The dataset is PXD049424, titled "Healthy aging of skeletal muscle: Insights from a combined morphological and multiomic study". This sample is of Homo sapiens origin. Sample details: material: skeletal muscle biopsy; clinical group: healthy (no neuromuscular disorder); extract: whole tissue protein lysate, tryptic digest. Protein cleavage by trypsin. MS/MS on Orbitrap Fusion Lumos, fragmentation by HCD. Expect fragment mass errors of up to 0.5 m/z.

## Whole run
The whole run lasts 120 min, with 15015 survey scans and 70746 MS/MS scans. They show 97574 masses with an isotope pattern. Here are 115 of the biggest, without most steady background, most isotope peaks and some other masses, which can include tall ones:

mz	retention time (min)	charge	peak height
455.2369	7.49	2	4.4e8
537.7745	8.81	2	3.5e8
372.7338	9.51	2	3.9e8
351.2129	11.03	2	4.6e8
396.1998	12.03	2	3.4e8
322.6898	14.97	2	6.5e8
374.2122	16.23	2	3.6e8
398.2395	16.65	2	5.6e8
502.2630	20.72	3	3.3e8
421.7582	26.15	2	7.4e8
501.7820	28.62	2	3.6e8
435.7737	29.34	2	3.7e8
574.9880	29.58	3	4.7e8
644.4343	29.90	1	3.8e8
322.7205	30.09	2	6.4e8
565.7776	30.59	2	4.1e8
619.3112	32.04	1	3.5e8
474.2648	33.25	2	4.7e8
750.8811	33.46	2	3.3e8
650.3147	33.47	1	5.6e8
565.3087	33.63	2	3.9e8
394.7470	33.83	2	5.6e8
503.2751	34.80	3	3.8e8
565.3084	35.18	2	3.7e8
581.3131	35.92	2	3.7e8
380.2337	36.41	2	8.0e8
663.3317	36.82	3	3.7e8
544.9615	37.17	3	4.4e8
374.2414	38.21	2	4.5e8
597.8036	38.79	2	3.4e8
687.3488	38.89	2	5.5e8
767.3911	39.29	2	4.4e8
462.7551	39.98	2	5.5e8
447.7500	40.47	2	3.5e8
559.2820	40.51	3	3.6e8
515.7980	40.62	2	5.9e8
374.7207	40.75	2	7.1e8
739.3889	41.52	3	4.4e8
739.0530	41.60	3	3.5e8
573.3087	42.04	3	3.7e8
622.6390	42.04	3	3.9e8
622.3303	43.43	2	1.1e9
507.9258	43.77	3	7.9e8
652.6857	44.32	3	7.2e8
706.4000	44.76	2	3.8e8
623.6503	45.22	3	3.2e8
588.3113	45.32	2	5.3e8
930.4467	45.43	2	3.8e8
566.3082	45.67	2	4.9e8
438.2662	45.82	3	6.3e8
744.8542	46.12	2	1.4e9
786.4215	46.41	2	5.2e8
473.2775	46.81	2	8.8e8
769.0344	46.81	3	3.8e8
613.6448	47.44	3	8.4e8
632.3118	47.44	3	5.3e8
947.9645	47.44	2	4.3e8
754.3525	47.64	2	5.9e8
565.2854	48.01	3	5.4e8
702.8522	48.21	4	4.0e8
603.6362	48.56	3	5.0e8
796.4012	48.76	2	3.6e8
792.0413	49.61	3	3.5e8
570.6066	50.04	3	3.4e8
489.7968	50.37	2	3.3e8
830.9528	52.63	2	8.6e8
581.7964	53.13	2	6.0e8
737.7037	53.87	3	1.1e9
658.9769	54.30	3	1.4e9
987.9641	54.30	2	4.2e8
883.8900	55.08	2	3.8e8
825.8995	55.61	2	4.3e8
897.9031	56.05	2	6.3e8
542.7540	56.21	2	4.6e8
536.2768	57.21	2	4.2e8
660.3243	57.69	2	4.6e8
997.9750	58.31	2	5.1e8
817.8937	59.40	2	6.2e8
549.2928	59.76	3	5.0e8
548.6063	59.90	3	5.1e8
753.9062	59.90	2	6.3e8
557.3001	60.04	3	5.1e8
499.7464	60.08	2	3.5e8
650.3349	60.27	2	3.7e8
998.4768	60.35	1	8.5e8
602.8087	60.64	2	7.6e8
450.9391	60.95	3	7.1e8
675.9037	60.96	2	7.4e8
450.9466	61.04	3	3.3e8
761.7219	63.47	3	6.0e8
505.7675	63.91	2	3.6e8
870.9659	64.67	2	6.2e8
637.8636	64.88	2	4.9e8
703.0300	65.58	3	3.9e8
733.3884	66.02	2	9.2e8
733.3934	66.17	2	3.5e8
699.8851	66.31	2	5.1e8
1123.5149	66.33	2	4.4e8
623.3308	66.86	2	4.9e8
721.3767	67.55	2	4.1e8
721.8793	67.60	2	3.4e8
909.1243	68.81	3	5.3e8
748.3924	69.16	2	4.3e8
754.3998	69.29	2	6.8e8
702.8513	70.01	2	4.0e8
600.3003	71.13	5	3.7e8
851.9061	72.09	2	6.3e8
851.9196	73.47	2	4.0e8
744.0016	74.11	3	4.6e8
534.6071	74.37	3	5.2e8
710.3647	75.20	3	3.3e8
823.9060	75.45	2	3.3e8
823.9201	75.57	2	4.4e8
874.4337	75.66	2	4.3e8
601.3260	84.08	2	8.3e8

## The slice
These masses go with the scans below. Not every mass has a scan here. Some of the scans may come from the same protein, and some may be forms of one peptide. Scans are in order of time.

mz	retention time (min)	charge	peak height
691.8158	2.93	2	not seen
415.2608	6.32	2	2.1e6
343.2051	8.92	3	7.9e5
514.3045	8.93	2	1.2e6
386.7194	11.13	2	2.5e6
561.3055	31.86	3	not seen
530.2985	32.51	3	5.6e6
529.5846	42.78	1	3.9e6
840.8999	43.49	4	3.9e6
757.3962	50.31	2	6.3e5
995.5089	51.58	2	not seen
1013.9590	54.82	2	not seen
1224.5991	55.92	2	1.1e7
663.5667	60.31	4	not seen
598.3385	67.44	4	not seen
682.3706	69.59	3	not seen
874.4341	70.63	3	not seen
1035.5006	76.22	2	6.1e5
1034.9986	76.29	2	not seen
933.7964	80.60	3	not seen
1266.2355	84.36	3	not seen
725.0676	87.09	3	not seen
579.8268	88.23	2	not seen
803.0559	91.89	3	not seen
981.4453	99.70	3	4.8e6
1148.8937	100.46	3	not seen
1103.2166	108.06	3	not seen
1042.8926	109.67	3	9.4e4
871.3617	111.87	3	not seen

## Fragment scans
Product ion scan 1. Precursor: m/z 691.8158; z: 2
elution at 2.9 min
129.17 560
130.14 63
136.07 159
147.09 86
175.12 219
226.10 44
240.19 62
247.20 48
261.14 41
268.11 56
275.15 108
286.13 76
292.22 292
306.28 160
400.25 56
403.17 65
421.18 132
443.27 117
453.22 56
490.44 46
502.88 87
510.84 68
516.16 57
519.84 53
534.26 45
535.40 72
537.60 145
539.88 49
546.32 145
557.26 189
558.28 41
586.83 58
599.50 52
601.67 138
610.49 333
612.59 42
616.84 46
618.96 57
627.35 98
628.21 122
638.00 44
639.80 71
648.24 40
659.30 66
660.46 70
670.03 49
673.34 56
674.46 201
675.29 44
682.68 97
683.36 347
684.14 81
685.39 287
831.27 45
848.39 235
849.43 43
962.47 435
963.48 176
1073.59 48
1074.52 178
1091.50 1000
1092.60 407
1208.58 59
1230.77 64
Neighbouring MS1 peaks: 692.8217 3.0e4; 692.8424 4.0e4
Fragment ions: 175.12: y1 +R; 306.28: y2 +M; 443.27: y3 +H; 557.26: y4 +N; 685.39: y5 +Q; 848.39: y6 +Y; 962.47: y7 +N; 1091.50: y8 +E; 546.32: y8++; 610.49: y9++ +K; 292.22: b2 +YK; 421.18: b3 +E; 535.40: b4 +N; 1208.58: b9; 1073.59: y8-H2O; 1074.52: y8-NH3; 275.15: b2-NH3; 403.17: b3-H2O; 682.68: precursor-H2O++; 558.28: y4 M+1; 849.43: y6 M+1; 963.48: y7 M+1; 1092.60: y8 M+1
Best candidate: YKENYQNHMR
Confidence in the match: confident
Protein: Nebulin-related-anchoring protein (NRAP, Q86VF7)

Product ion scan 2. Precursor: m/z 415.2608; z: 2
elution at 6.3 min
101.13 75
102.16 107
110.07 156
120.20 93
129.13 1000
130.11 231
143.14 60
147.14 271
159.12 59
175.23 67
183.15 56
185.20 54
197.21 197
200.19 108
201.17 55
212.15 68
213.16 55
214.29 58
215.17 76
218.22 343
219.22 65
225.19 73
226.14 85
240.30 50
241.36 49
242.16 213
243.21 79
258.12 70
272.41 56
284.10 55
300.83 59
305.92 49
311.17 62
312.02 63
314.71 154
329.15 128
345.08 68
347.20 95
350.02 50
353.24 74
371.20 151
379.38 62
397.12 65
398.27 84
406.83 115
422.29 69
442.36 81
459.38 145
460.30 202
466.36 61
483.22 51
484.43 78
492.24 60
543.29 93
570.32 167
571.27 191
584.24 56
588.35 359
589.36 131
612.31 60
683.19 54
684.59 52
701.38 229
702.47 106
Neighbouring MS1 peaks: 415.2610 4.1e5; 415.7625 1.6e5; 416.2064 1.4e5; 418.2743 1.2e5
Fragment ions: 147.14: y1 +K; 218.22: y2 +A; 459.38: y4 +LK; 588.35: y5 +E; 242.16: b2 +LQ; 371.20: b3 +E; 484.43: b4 +L; 612.31: b5 +K; 129.13: y1-H2O; 200.19: y2-H2O; 329.15: y3-NH3; 442.36: y4-NH3; 225.19: b2-NH3; 353.24: b3-H2O; 466.36: b4-H2O; 589.36: y5 M+1
Best candidate: LQELKAK
Confidence in the match: leaning

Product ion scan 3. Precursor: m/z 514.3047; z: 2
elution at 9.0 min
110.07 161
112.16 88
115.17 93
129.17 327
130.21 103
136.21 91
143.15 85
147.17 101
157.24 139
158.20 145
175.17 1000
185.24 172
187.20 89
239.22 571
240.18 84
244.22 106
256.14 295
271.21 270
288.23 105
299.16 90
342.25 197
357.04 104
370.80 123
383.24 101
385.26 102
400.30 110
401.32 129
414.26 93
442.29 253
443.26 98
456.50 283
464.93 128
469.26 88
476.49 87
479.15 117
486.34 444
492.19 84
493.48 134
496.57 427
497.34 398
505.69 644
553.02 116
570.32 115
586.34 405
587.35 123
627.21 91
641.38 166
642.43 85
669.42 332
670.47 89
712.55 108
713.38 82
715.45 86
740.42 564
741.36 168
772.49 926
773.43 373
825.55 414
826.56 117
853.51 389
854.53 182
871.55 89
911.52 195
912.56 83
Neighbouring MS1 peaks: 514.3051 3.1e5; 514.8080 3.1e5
Fragment ions: 175.17: y1 +R; 288.23: y2 +L; 586.34: y6; 715.45: y7 +E; 772.49: y8 +G; 464.93: y9++ +R; 256.14: b2 +VR; 442.29: b4 +GE; 570.32: b6 +AG; 669.42: b7 +V; 740.42: b8 +A; 853.51: b9 +L; 271.21: y2-NH3; 342.25: y3-NH3; 911.52: y9-NH3; 239.22: b2-NH3; 414.26: a4; 505.69: precursor-H2O++; 443.26: b4 M+1; 587.35: y6 M+1; 670.47: b7 M+1; 741.36: b8 M+1; 773.43: y8 M+1; 854.53: b9 M+1; 912.56: y9-NH3 M+1
Best candidate: VRGEAGVALR
Confidence in the match: confident
Protein: Tripartite motif-containing protein 72 (TRIM72, Q6ZMU5)

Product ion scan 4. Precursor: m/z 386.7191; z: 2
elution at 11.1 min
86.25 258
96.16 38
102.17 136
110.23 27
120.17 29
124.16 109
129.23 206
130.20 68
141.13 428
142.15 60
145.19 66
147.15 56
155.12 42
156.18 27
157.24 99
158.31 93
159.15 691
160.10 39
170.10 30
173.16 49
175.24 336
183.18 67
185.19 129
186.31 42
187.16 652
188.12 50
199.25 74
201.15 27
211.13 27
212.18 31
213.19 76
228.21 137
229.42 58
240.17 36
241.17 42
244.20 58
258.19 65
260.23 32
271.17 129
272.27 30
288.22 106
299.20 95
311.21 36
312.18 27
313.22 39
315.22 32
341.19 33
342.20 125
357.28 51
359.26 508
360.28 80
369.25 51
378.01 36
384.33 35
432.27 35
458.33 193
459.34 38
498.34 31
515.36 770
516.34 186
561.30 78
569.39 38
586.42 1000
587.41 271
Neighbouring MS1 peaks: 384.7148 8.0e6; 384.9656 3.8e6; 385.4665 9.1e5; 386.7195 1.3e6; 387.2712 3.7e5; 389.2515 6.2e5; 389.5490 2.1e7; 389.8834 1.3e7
Compared with scan 3, the neutral mass is about 255.17 Da lighter. The peaks in common include that scan's y1, y2 and y6. Moved by the same mass: that scan's b4 to 187.16 (b2 here), b6 to 315.22 (b4 here).
Fragment ions: 175.24: y1 +R; 288.22: y2 +L; 359.26: y3 +A; 458.33: y4 +V; 515.36: y5 +G; 586.42: y6 +A; 187.16: b2 +GE; 315.22: b4 +AG; 157.24: y1-H2O; 271.17: y2-NH3; 342.20: y3-NH3; 498.34: y5-NH3; 569.39: y6-NH3; 240.17: b3-H2O; 159.15: a2; 86.25: imm. L/I; 360.28: y3 M+1; 459.34: y4 M+1; 516.34: y5 M+1; 587.41: y6 M+1
Best candidate: GEAGVALR
Confidence in the match: confident
Protein: Tripartite motif-containing protein 72 (TRIM72, Q6ZMU5)

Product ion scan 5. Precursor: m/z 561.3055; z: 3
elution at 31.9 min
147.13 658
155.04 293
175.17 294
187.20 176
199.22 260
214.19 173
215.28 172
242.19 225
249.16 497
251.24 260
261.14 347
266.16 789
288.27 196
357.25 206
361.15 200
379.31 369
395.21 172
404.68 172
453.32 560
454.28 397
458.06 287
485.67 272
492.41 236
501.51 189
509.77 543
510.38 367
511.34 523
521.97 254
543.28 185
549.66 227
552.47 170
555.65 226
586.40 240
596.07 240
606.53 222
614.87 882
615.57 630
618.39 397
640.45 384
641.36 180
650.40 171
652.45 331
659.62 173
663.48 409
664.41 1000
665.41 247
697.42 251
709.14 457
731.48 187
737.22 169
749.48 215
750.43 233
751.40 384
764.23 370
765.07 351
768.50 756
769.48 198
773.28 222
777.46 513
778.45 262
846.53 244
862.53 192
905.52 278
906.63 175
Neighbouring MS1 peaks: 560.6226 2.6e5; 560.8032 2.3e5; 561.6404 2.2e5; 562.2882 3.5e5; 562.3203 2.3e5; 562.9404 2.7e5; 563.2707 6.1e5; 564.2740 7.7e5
Fragment ions: 147.13: y1 +K; 357.25: y3 +PL; 511.34: y5 +GP; 640.45: y6 +E; 905.52: y8 +HQ; 453.32: y8++; 509.77: y9++ +L; 596.07: y11++ +GD; 652.45: y12++ +L; 709.14: y13++ +L; 773.28: y14++ +Q; 266.16: b2 +HQ; 379.31: b3 +L; 492.41: b4 +L; 664.41: b6 +GD; 777.46: b7 +L; 458.06: b8++ +H; 521.97: b9++ +Q; 586.40: b10++ +E; 614.87: b11++ +G; 663.48: b12++ +P; 242.19: y2-H2O; 249.16: b2-NH3; 768.50: y7 or b14++; 555.65: precursor-H2O+++; 641.36: y6 M+1; 665.41: b6 M+1; 778.45: b7 M+1; 906.63: y8 M+1
Best candidate: HQLLGDLHQEGPPLK
Confidence in the match: confident
Protein: Microtubule-associated protein tau (MAPT, P10636)

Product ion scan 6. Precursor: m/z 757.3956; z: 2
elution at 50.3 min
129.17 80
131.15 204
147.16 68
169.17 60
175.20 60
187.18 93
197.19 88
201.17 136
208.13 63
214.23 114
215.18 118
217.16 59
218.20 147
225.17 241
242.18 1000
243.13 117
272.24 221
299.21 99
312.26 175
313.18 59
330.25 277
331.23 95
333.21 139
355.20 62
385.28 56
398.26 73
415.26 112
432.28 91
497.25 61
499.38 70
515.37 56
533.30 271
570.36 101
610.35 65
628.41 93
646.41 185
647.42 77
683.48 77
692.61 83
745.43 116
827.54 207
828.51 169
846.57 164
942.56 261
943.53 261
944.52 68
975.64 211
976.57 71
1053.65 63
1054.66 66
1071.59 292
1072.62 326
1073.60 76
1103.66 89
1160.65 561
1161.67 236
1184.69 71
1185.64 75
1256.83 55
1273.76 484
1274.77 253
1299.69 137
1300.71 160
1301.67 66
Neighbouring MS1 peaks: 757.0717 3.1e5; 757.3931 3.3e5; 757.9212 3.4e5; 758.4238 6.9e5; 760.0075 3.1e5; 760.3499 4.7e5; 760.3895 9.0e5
Fragment ions: 175.20: y1 +R; 272.24: y2 +P; 385.28: y3 +I; 499.38: y4 +N; 570.36: y5 +A; 683.48: y6 +L; 827.54: y8 +GS; 942.56: y9 +N[Deamidated]; 1071.59: y10 +E; 1184.69: y11 +I; 1299.69: y12 +D; 215.18: b2 +IT; 330.25: b3 +D; 944.52: b9; 1053.65: y10-H2O; 1054.66: y10-NH3; 197.19: b2-H2O; 312.26: b3-H2O; 187.18: a2; 415.26: a4
Best candidate: ITDIEN[Deamidated]GSLANIPR
Confidence in the match: confident
Protein: Asporin (ASPN, Q9BXN1)

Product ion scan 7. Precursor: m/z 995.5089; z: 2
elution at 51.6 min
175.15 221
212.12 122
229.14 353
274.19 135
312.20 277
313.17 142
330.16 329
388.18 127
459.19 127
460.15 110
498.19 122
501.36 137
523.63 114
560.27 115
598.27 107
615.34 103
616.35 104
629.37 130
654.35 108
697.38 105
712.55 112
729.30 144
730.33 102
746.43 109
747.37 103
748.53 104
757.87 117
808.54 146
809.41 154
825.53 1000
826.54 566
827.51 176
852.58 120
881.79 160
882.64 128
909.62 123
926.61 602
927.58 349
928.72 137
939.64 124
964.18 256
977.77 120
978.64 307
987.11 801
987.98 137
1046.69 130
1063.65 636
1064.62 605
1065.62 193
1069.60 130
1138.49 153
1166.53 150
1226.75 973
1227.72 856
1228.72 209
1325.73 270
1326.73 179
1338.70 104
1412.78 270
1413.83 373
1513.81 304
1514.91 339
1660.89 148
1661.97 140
Fragment ions: 175.15: y1 +R; 274.19: y2 +V; 388.18: y3 +N; 501.36: y4 +L; 615.34: y5 +N; 825.53: y7 +PL; 926.61: y8 +T; 1063.65: y9 +H; 1226.75: y10 +Y; 1325.73: y11 +V; 1412.78: y12 +S; 1513.81: y13 +T; 1660.89: y14 +F; 881.79: y15++ +T; 229.14: b2 +NN; 330.16: b3 +T; 598.27: y5-NH3; 808.54: y7-NH3; 212.12: b2-NH3; 312.20: b3-H2O; 459.19: b4-H2O; 560.27: b5-H2O; 746.43: b7-H2O; 826.54: y7 M+1; 927.58: y8 M+1; 1227.72: y10 M+1; 1326.73: y11 M+1; 1514.91: y13 M+1; 1661.97: y14 M+1
Best candidate: NNTFTSVYHTPLNLNVR
Confidence in the match: confident
Protein: Nebulin-related-anchoring protein (NRAP, Q86VF7)

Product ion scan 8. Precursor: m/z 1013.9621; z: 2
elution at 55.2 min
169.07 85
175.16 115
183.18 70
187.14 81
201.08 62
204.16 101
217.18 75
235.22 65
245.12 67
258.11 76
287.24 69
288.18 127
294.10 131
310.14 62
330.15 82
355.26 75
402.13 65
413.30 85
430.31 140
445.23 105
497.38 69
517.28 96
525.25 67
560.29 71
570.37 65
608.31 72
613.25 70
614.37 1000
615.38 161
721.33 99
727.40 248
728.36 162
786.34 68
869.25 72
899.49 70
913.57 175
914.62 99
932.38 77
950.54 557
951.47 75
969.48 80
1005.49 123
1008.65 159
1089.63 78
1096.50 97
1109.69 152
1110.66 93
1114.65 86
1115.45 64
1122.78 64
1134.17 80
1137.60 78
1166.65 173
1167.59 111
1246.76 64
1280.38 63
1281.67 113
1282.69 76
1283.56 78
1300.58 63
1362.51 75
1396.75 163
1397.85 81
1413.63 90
Fragment ions: 175.16: y1 +R; 430.31: y4 +PAS; 517.28: y5 +S; 614.37: y6 +P; 727.40: y7 +I; 913.57: y8 +W; 1109.69: y10 +PV; 1166.65: y11 +G; 1281.67: y12 +D; 1396.75: y13 +D; 330.15: b5; 445.23: b6 +D; 1300.58: b14; 1413.63: b15 +I; 413.30: y4-NH3; 613.25: b8-H2O; 1096.50: b13-H2O; 1283.56: b14-NH3; 615.38: y6 M+1; 914.62: y8 M+1; 1110.66: y10 M+1; 1167.59: y11 M+1; 1397.85: y13 M+1
Best candidate: SGAGGDGEDDGPVWIPSPASR
Confidence in the match: confident
Protein: Alpha-protein kinase 3 (ALPK3, Q96L96)

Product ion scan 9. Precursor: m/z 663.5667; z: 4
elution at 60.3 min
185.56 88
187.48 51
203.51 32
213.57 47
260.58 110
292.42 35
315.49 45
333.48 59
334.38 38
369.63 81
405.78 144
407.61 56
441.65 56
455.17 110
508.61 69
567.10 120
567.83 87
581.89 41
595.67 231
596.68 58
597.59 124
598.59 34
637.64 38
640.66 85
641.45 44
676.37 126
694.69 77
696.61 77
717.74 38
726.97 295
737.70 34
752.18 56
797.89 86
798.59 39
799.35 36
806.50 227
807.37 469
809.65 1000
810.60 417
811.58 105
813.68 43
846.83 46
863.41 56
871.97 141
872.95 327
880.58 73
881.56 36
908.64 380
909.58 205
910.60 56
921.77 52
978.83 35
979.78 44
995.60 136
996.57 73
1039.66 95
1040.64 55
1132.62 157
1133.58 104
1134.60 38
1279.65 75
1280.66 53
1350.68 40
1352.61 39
Fragment ions: 260.58: y2 +LK; 508.61: y4 +TF; 637.64: y5 +E; 676.37: y11++; 726.97: y12++ +T; 979.78: y16++; 369.63: b3 +LVR; 185.56: b3++; 595.67: b5 +PE; 694.69: b6 +V; 809.65: b7 +D; 908.64: b8 +V; 455.17: b8++; 1039.66: b9 +M; 596.68: b5 M+1; 810.60: b7 M+1; 909.58: b8 M+1; 1040.64: b9 M+1
Best candidate: LVRPEVDVMC[Carbamidomethyl]TAFHDN[Deamidated]EETFLK
Confidence in the match: leaning
Protein: Albumin (ALB, P02768), if the peptide is right

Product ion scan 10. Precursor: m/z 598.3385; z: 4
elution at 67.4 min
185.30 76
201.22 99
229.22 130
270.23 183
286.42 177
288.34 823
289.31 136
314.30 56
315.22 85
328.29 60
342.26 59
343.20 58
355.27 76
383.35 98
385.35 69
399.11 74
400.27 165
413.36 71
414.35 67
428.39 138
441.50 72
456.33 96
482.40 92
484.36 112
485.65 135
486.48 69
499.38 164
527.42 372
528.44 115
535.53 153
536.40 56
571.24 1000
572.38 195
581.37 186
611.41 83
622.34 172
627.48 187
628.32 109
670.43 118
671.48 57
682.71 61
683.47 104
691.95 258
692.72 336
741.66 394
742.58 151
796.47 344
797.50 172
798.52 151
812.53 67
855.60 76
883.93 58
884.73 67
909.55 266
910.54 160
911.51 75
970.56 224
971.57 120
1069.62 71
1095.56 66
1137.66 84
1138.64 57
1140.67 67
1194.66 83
Fragment ions: 288.34: y2 +IR; 286.42: y5++ +PAD; 670.43: y6 +V; 970.56: y9 +GDK; 1069.62: y10 +V; 535.53: y10++; 1140.67: y11 +A; 627.48: y12++ +I; 691.95: y13++ +E; 741.66: y14++ +V; 855.60: y16++ +DI; 883.93: y17++ +G; 622.34: y18+++ +P; 315.22: b3 +AKD; 428.39: b4 +I; 527.42: b5 +V; 796.47: b8 +PGD; 909.55: b9 +I; 1137.66: b11 +VE; 270.23: y2-H2O; 385.35: y3-H2O; 456.33: y4-H2O; 499.38: a5; 571.24: y5 or y11++; 528.44: b5 M+1; 671.48: y6 M+1; 797.50: b8 M+1; 971.57: y9 M+1; 1138.64: b11 M+1
Best candidate: AKDIVPGDIVEIAVGDKVPADIR
Confidence in the match: confident
Protein: Sarcoplasmic/endoplasmic reticulum calcium ATPase 2 (ATP2A2, P16615)

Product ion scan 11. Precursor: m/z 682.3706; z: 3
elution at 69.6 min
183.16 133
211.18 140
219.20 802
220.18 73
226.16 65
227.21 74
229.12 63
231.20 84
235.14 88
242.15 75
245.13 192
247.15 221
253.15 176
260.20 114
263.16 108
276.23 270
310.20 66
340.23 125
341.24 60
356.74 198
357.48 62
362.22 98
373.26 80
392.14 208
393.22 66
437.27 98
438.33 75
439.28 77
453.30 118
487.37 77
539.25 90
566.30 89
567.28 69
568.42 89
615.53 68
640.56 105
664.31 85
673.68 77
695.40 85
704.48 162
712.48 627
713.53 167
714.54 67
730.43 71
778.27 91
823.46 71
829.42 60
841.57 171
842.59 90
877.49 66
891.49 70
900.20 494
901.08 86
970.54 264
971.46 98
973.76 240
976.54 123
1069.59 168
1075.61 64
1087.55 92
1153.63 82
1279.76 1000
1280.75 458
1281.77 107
Fragment ions: 260.20: y2 +IK; 373.26: y3 +L; 487.37: y4 +N; 615.53: y5 +Q; 712.48: y6 +P; 356.74: y6++; 841.57: y7 +E; 970.54: y8 +E; 1069.59: y9 +V; 1279.76: y11 +PL; 640.56: y11++; 704.48: y12++ +K; 778.27: y13++ +F; 900.20: y15++ +DE; 973.76: y16++ +F; 247.15: b2 +VF; 362.22: b3 +D; 976.54: b8; 1075.61: b9 +V; 242.15: y2-H2O; 823.46: y7-H2O; 229.12: b2-H2O; 219.20: a2; 695.40: y6-NH3 or y12-H2O++; 713.53: y6 M+1; 971.46: y8 M+1; 1280.75: y11 M+1
Best candidate: VFDEFKPLVEEPQNLIK
Confidence in the match: confident
Protein: Albumin (ALB, P02768)

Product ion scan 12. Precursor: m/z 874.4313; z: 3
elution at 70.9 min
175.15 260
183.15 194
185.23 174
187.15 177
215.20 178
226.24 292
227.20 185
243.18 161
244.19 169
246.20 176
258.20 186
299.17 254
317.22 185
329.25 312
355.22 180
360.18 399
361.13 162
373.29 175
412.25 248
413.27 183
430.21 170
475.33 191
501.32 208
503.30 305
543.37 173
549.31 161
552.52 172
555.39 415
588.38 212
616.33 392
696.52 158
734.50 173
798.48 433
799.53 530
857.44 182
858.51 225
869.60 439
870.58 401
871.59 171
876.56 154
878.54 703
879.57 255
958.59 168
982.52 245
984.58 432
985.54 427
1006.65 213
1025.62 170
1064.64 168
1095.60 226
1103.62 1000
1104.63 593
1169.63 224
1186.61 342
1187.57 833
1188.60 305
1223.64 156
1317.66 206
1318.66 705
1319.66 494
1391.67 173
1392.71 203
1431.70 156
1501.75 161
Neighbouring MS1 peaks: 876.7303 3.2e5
Fragment ions: 175.15: y1 +R; 329.25: y3 +GP; 555.39: y5 +PE; 878.54: y8 +PLL; 475.33: y9++ +A; 1006.65: y10 +G; 1103.62: y11 +P; 552.52: y11++; 1064.64: y21++; 1169.63: y23++ +PP[Oxidation]; 858.51: y17-H2O++; 982.52: b10-NH3; 1095.60: b11-NH3; 799.53: b16-H2O++ or y24+++; 879.57: y8 M+1; 1104.63: y11 M+1
Best candidate: EPGPP[Oxidation]GLSHQ[Ammonia-loss]LMSGMPGAPLLPEGPR
Confidence in the match: doubtful
Could also be: EP[Oxidation]GPPGLSHQ[Ammonia-loss]LMSGMPGAPLLPEGPR (doubtful)
The site of the modification is ambiguous.
Protein: Microtubule-associated protein tau (MAPT, P10636), if the peptide is right

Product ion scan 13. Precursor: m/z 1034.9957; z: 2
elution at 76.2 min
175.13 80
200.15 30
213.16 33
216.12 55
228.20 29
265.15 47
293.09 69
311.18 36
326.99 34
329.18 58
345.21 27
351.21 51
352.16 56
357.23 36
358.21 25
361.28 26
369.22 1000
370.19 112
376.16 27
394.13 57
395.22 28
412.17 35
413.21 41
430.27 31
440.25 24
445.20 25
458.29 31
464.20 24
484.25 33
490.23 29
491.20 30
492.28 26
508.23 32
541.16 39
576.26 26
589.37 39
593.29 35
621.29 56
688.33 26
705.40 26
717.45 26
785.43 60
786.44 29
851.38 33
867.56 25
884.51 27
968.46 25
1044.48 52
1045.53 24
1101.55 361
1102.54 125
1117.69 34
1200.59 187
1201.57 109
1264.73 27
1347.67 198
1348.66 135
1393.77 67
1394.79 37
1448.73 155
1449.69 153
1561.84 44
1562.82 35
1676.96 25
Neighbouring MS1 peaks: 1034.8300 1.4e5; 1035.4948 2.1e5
Fragment ions: 175.13: y1 +R; 369.22: y3 +PP; 484.25: y4 +D; 785.43: y7 +GML; 884.51: y8 +V; 1044.48: y9 +C[Carbamidomethyl]; 1101.55: y10 +G; 1200.59: y11 +V; 1347.67: y12 +F; 1448.73: y13 +T; 1561.84: y14 +L; 293.09: b2 +YE; 394.13: b3 +T; 508.23: b4 +N; 621.29: b5 +L; 968.46: b8 +TFV; 351.21: y3-H2O; 352.16: y3-NH3; 376.16: b3-H2O; 490.23: b4-H2O; 491.20: b4-NH3; 705.40: b6-NH3; 851.38: b7-H2O; 265.15: a2; 593.29: a5; 370.19: y3 M+1; 786.44: y7 M+1; 1045.53: y9 M+1; 1102.54: y10 M+1; 1201.57: y11 M+1; 1348.66: y12 M+1; 1449.69: y13 M+1; 1562.82: y14 M+1
Best candidate: YETNLTFVGC[Carbamidomethyl]VGMLDPPR
Confidence in the match: confident
Protein: Sarcoplasmic/endoplasmic reticulum calcium ATPase 2 (ATP2A2, P16615)

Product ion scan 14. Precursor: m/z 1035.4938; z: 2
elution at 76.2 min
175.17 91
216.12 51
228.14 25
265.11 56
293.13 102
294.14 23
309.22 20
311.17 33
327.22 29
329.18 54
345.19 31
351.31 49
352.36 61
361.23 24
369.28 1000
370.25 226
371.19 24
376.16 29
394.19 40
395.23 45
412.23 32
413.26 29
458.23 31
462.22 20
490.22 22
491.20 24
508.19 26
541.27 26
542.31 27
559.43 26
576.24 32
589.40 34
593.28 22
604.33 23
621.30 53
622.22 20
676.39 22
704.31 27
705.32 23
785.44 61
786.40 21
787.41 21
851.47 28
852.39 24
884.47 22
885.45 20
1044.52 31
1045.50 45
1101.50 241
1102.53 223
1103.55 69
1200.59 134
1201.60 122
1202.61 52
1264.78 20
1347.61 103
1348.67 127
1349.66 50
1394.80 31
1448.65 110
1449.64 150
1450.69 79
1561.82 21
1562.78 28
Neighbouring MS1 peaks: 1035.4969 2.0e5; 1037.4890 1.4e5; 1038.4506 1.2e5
Fragment ions: 175.17: y1 +R; 369.28: y3 +PP; 785.44: y7; 884.47: y8 +V; 1044.52: y9 +C[Carbamidomethyl]; 1101.50: y10 +G; 1200.59: y11 +V; 1347.61: y12 +F; 1448.65: y13 +T; 1561.82: y14 +L; 293.13: b2 +YE; 394.19: b3 +T; 508.19: b4 +N; 621.30: b5 +L; 351.31: y3-H2O; 376.16: b3-H2O; 490.22: b4-H2O; 491.20: b4-NH3; 604.33: b5-NH3; 704.31: b6-H2O; 851.47: b7-H2O; 265.11: a2; 593.28: a5; 370.25: y3 M+1; 622.22: b5 M+1; 786.40: y7 M+1; 1201.60: y11 M+1
Best candidate: YETNLTFVGC[Carbamidomethyl]VGMLDPPR isolated at M+1
Confidence in the match: fairly confident
Protein: Sarcoplasmic/endoplasmic reticulum calcium ATPase 2 (ATP2A2, P16615)

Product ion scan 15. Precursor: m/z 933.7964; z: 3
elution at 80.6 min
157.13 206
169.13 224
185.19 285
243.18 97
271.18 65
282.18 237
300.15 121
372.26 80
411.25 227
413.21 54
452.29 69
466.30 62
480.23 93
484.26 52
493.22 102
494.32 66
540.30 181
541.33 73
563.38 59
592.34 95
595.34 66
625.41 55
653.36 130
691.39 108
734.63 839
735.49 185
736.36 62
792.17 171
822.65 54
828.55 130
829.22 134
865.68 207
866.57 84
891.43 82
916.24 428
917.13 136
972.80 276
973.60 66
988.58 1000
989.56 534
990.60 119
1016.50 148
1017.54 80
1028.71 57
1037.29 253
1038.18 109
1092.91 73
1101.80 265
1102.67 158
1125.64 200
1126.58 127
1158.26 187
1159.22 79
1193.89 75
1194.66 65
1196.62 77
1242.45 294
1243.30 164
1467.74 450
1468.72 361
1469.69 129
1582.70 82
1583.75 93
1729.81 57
Fragment ions: 493.22: y5; 592.34: y6 +V; 691.39: y7 +V; 891.43: y9 +SL; 988.58: y10 +P; 1125.64: y11 +H; 563.38: y11++; 1196.62: y12 +A; 1467.74: y15 +PSS; 734.63: y15++; 1582.70: y16 +D; 792.17: y16++; 1729.81: y17 +F; 865.68: y17++; 916.24: y18++ +T; 972.80: y19++ +L; 1037.29: y20++ +E; 1101.80: y21++ +E; 1158.26: y22++ +L; 1193.89: y23++ +A; 1242.45: y24++ +P; 185.19: b2 +AL; 413.21: b4 +MP; 484.26: b5 +A; 466.30: b5-H2O; 157.13: a2 or y1-H2O; 828.55: b16-H2O++ or y24+++; 989.56: y10 M+1; 1126.58: y11 M+1; 1468.72: y15 M+1; 1583.75: y16 M+1
Best candidate: ALMPALEELTFDPSSAHPSLVVSSSGR isolated at M+1
Confidence in the match: tentative
Protein: Tripartite motif-containing protein 72 (TRIM72, Q6ZMU5), if the peptide is right

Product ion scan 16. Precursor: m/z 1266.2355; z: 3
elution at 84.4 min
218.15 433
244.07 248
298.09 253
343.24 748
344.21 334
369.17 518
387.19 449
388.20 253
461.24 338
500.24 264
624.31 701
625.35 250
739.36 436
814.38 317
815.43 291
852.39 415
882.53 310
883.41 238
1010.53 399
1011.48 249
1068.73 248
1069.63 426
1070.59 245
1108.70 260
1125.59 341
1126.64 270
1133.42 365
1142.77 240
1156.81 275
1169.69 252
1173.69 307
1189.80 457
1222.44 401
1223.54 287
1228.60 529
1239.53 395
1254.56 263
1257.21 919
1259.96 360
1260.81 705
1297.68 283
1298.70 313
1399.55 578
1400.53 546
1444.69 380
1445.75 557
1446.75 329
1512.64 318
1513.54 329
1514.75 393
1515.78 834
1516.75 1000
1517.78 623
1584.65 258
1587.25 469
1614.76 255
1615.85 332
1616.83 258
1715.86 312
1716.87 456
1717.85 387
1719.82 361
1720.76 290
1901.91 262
Fragment ions: 218.15: y2 +AK; 461.24: y4 +NE; 624.31: y5 +Y; 739.36: y6 +D; 852.39: y7 +L; 1010.53: y9 +SA; 1125.59: y10 +D; 1239.53: y11 +N; 1399.55: y12 +C[Carbamidomethyl]; 1512.64: y13 +L; 244.07: b2 +DK; 1587.25: b28++; 1716.87: b30-H2O++; 625.35: y5 M+1; 1011.48: y9 M+1; 1126.64: y10 M+1; 1400.53: y12 M+1; 1513.54: y13 M+1
Best candidate: DKPVNC[Carbamidomethyl]HQYDGLVELATIC[Carbamidomethyl]ALC[Carbamidomethyl]NDSALDYNEAK
Confidence in the match: fairly confident
Protein: Sarcoplasmic/endoplasmic reticulum calcium ATPase 2 (ATP2A2, P16615)

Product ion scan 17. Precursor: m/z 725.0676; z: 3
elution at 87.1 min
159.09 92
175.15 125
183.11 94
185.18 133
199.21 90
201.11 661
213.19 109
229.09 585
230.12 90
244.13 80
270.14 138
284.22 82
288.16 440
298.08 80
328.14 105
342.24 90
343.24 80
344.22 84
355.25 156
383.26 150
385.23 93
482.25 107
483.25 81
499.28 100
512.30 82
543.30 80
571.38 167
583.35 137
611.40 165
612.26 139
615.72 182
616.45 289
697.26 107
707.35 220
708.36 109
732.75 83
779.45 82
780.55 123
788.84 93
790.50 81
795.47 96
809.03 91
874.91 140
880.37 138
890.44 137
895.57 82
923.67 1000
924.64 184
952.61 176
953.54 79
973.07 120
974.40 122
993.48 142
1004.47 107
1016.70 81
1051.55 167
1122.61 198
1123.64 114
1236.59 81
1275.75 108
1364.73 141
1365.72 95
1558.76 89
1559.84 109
Fragment ions: 175.15: y1 +R; 288.16: y2 +I; 385.23: y3 +D[Dehydrated]; 780.55: y7; 895.57: y8 +D; 952.61: y9 +G; 1364.73: y13; 732.75: y14++ +V; 788.84: y15++ +I; 874.91: y17++ +GD; 923.67: y18++ +P; 973.07: y19++ +V; 229.09: b2 +DI; 328.14: b3 +V; 482.25: b5 +PG; 611.40: b12++; 697.26: b14++ +GD; 270.14: y2-H2O; 1559.84: y15-NH3; 201.11: a2; 1051.55: y10 or b10; 1122.61: y11 or b11; 953.54: y9 M+1; 1365.72: y13 M+1
Best candidate: DIVPGDIVEIAVGDKVPAD[Dehydrated]IR
Confidence in the match: tentative
Could also be: DIVPGDIVEIAVGD[Dehydrated]KVPADIR (doubtful)
The site of the modification is ambiguous.
Protein: Sarcoplasmic/endoplasmic reticulum calcium ATPase 2 (ATP2A2, P16615), if the peptide is right

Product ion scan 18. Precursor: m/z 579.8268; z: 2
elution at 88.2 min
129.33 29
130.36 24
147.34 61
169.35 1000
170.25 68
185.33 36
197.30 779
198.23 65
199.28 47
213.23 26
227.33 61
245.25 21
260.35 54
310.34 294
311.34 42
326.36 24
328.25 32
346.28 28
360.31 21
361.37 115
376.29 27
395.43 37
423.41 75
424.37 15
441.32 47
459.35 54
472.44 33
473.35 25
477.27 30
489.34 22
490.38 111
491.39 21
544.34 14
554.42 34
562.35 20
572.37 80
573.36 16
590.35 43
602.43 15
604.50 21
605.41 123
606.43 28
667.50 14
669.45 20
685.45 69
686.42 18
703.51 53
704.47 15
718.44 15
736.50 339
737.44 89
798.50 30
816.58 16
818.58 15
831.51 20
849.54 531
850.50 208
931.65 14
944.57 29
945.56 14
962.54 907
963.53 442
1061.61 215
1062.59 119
Fragment ions: 147.34: y1 +K; 260.35: y2 +L; 361.37: y3 +T; 490.38: y4 +E; 605.41: y5 +D; 736.50: y6 +M; 849.54: y7 +L; 962.54: y8 +I; 1061.61: y9 +V; 197.30: b2 +PV; 310.34: b3 +I; 423.41: b4 +L; 554.42: b5 +M; 669.45: b6 +D; 798.50: b7 +E; 472.44: y4-H2O; 718.44: y6-H2O; 831.51: y7-H2O; 944.57: y8-H2O; 169.35: a2; 395.43: a4; 424.37: b4 M+1; 491.39: y4 M+1; 606.43: y5 M+1; 737.44: y6 M+1; 850.50: y7 M+1; 963.53: y8 M+1; 1062.59: y9 M+1
Best candidate: PVILMDETLK
Confidence in the match: confident
Protein: Sarcoplasmic/endoplasmic reticulum calcium ATPase 2 (ATP2A2, P16615)

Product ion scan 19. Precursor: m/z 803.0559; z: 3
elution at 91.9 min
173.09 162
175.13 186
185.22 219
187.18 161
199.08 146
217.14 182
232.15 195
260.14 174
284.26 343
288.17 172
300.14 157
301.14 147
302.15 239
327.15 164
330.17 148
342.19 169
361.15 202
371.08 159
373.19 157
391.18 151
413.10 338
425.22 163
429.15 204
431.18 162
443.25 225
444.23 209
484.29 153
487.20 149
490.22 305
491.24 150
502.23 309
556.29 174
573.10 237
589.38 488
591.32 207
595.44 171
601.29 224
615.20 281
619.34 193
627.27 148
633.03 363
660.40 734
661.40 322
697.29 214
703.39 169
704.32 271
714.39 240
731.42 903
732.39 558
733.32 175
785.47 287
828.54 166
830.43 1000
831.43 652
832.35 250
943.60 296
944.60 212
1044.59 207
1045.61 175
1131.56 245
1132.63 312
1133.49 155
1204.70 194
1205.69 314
Fragment ions: no ion series assigned
Best candidate: no confident match

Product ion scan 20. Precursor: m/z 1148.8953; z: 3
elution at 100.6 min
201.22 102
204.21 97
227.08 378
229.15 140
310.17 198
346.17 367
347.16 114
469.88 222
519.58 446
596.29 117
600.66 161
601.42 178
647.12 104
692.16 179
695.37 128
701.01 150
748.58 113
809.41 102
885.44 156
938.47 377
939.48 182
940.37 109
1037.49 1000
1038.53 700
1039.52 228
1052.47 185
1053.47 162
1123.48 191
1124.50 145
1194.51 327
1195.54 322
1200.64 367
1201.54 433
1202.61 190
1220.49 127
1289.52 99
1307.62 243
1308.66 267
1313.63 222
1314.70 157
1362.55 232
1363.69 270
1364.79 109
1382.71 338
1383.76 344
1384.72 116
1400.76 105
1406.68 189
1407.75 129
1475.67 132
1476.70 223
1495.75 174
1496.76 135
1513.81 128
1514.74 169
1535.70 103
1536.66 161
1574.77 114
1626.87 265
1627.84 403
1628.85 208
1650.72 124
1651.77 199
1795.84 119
Fragment ions: 1650.72: y15; 596.29: b5; 695.37: b6 +V; 809.41: b7 +N; 938.47: b8 +E; 469.88: b8++; 1037.49: b9 +V; 519.58: b9++; 1200.64: b10 +Y; 1313.63: b11 +I; 1400.76: b12 +S; 701.01: b12++; 1513.81: b13 +L; 1626.87: b14 +L; 1052.47: b19++; 1535.70: y14-H2O; 1382.71: b12-H2O; 1383.76: b12-NH3; 1495.75: b13-H2O; 939.48: b8 M+1; 1038.53: b9 M+1; 1314.70: b11 M+1; 1384.72: b12-NH3 M+1
Best candidate: HLDTEVNEVYISLLPAPPDPEEEEEAAIVEP
Confidence in the match: fairly confident
Protein: Heat shock protein beta-2 (HSPB2, Q16082)

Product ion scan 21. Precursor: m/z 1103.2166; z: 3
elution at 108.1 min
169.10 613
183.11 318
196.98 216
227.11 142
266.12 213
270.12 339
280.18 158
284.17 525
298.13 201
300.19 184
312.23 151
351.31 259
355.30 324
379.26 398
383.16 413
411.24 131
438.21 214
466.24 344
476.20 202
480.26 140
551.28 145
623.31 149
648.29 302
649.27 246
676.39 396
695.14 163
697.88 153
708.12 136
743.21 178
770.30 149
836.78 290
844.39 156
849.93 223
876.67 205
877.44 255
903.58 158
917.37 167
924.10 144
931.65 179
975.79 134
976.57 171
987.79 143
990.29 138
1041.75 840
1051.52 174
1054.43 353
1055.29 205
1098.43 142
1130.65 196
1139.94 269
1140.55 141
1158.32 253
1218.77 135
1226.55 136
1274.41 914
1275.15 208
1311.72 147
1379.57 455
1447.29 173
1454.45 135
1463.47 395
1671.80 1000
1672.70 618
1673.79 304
Fragment ions: 476.20: y4; 623.31: y5 +F; 312.23: y5++; 770.30: y6 +F; 917.37: y7 +F; 1054.43: y8 +H; 1671.80: y13; 1041.75: y17++; 1139.94: y19++ +PV; 1274.41: y22++ +PGD; 849.93: y22+++; 1379.57: y24++ +PI; 1463.47: y26++ +PA; 975.79: y26+++; 284.17: b3 +ADP; 383.16: b4 +V; 480.26: b5 +P; 551.28: b6 +A; 648.29: b7 +P; 1226.55: b13; 1130.65: y19-H2O++; 169.10: b2-H2O; 266.12: b3-H2O; 1055.29: y8 M+1; 1672.70: y13 M+1
Best candidate: ADPVPAPIPGDPVPISIPEVYEHFFFGEDR
Confidence in the match: fairly confident
Protein: PGC-1 and ERR-induced regulator in muscle protein 1 (PERM1, Q5SV97)

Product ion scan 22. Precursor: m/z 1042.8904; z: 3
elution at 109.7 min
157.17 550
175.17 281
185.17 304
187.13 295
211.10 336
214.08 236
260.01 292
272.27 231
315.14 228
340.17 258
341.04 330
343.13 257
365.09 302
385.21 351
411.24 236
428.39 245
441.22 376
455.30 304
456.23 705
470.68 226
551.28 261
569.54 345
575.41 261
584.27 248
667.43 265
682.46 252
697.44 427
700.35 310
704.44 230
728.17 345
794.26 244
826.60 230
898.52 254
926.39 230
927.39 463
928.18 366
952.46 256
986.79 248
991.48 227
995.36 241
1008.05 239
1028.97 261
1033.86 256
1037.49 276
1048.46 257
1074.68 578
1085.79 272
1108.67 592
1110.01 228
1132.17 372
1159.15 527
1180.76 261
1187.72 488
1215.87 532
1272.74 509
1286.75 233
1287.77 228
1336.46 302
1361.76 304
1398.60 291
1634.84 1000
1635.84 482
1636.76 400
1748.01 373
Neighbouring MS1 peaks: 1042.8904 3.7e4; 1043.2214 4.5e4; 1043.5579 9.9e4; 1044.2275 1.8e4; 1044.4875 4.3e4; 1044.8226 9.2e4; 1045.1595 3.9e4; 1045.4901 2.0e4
Fragment ions: 411.24: y7++; 995.36: y17++; 1159.15: y20++ +IDV; 1215.87: y21++ +I; 1336.46: y23++ +QI; 185.17: b2 +AL; 385.21: b4 +EA; 456.23: b5 +A; 584.27: b6 +Q; 697.44: b7 +I; 569.54: b11++; 575.41: y5-H2O; 986.79: y17-H2O++; 1361.76: b13-NH3; 157.17: a2; 704.44: y12++ or y6-H2O
Best candidate: ALEAAQIIIDVLQLPMSKEELVEESQ[Deamidated]TK
Confidence in the match: tentative
Could also be: ALEAAQIIIDVLQ[Deamidated]LPMSKEELVEESQTK (doubtful)
The site of the modification is ambiguous.
Protein: Pseudouridine-5'-phosphatase (PUDP, Q08623), if the peptide is right

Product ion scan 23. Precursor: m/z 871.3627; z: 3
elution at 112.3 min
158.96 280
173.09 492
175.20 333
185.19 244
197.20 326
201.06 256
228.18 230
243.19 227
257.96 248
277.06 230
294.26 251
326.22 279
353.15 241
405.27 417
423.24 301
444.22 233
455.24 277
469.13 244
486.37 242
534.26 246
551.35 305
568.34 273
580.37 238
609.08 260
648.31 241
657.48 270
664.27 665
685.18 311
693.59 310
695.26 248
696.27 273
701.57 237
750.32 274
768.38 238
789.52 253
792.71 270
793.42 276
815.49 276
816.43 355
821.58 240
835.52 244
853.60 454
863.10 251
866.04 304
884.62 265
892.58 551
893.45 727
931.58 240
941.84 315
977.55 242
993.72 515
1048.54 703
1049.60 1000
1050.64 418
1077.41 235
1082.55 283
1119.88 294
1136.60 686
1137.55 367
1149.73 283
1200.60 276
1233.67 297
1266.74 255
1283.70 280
Fragment ions: no ion series assigned
Best candidate: unassigned

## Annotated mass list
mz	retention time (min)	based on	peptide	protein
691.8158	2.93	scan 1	YKENYQNHMR	NRAP
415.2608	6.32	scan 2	LQELKAK (uncertain)	-
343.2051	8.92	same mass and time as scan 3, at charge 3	VRGEAGVALR	TRIM72
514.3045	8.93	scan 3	VRGEAGVALR	TRIM72
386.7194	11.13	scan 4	GEAGVALR	TRIM72
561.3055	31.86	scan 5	HQLLGDLHQEGPPLK	MAPT
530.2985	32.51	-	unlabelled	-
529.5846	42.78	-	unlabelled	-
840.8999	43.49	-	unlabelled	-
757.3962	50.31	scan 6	ITDIEN[Deamidated]GSLANIPR	ASPN
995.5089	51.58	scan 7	NNTFTSVYHTPLNLNVR	NRAP
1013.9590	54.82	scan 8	SGAGGDGEDDGPVWIPSPASR	ALPK3
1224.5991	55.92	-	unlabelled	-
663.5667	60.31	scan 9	LVRPEVDVMC[Carbamidomethyl]TAFHDN[Deamidated]EETFLK (uncertain)	ALB, if the peptide is right
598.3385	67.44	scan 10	AKDIVPGDIVEIAVGDKVPADIR	ATP2A2
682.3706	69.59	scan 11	VFDEFKPLVEEPQNLIK	ALB
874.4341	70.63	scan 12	EPGPP[Oxidation]GLSHQ[Ammonia-loss]LMSGMPGAPLLPEGPR (only a guess)	MAPT, if the peptide is right
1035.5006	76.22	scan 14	YETNLTFVGC[Carbamidomethyl]VGMLDPPR isolated at M+1	ATP2A2
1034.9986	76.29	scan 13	YETNLTFVGC[Carbamidomethyl]VGMLDPPR	ATP2A2
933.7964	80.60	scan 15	ALMPALEELTFDPSSAHPSLVVSSSGR isolated at M+1 (uncertain)	TRIM72, if the peptide is right
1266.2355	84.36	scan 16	DKPVNC[Carbamidomethyl]HQYDGLVELATIC[Carbamidomethyl]ALC[Carbamidomethyl]NDSALDYNEAK	ATP2A2
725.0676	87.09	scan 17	DIVPGDIVEIAVGDKVPAD[Dehydrated]IR (uncertain)	ATP2A2, if the peptide is right
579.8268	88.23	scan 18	PVILMDETLK	ATP2A2
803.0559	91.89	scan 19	unlabelled	-
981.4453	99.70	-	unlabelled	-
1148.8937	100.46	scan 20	HLDTEVNEVYISLLPAPPDPEEEEEAAIVEP	HSPB2
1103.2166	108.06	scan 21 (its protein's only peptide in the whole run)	ADPVPAPIPGDPVPISIPEVYEHFFFGEDR	PERM1 (rests on one peptide)
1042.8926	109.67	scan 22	ALEAAQIIIDVLQLPMSKEELVEESQ[Deamidated]TK (uncertain)	PUDP, if the peptide is right
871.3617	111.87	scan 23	unlabelled	-

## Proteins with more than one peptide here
- Scans 1 and 7: 2 peptides of Nebulin-related-anchoring protein (NRAP, Q86VF7). These scans cover residues 61-77 and 408-417 of its 1730 residues.
- Scans 3 and 4: 2 peptides of Tripartite motif-containing protein 72 (TRIM72, Q6ZMU5). These scans cover residues 197-206 of its 477 residues. Scan 15 may belong here too.
- Scans 10, 13, 14, 16 and 18: 4 peptides of Sarcoplasmic/endoplasmic reticulum calcium ATPase 2 (ATP2A2, P16615). These scans cover residues 142-164, 399-431, 586-603 and 975-984 of its 1042 residues. Scan 17 may belong here too.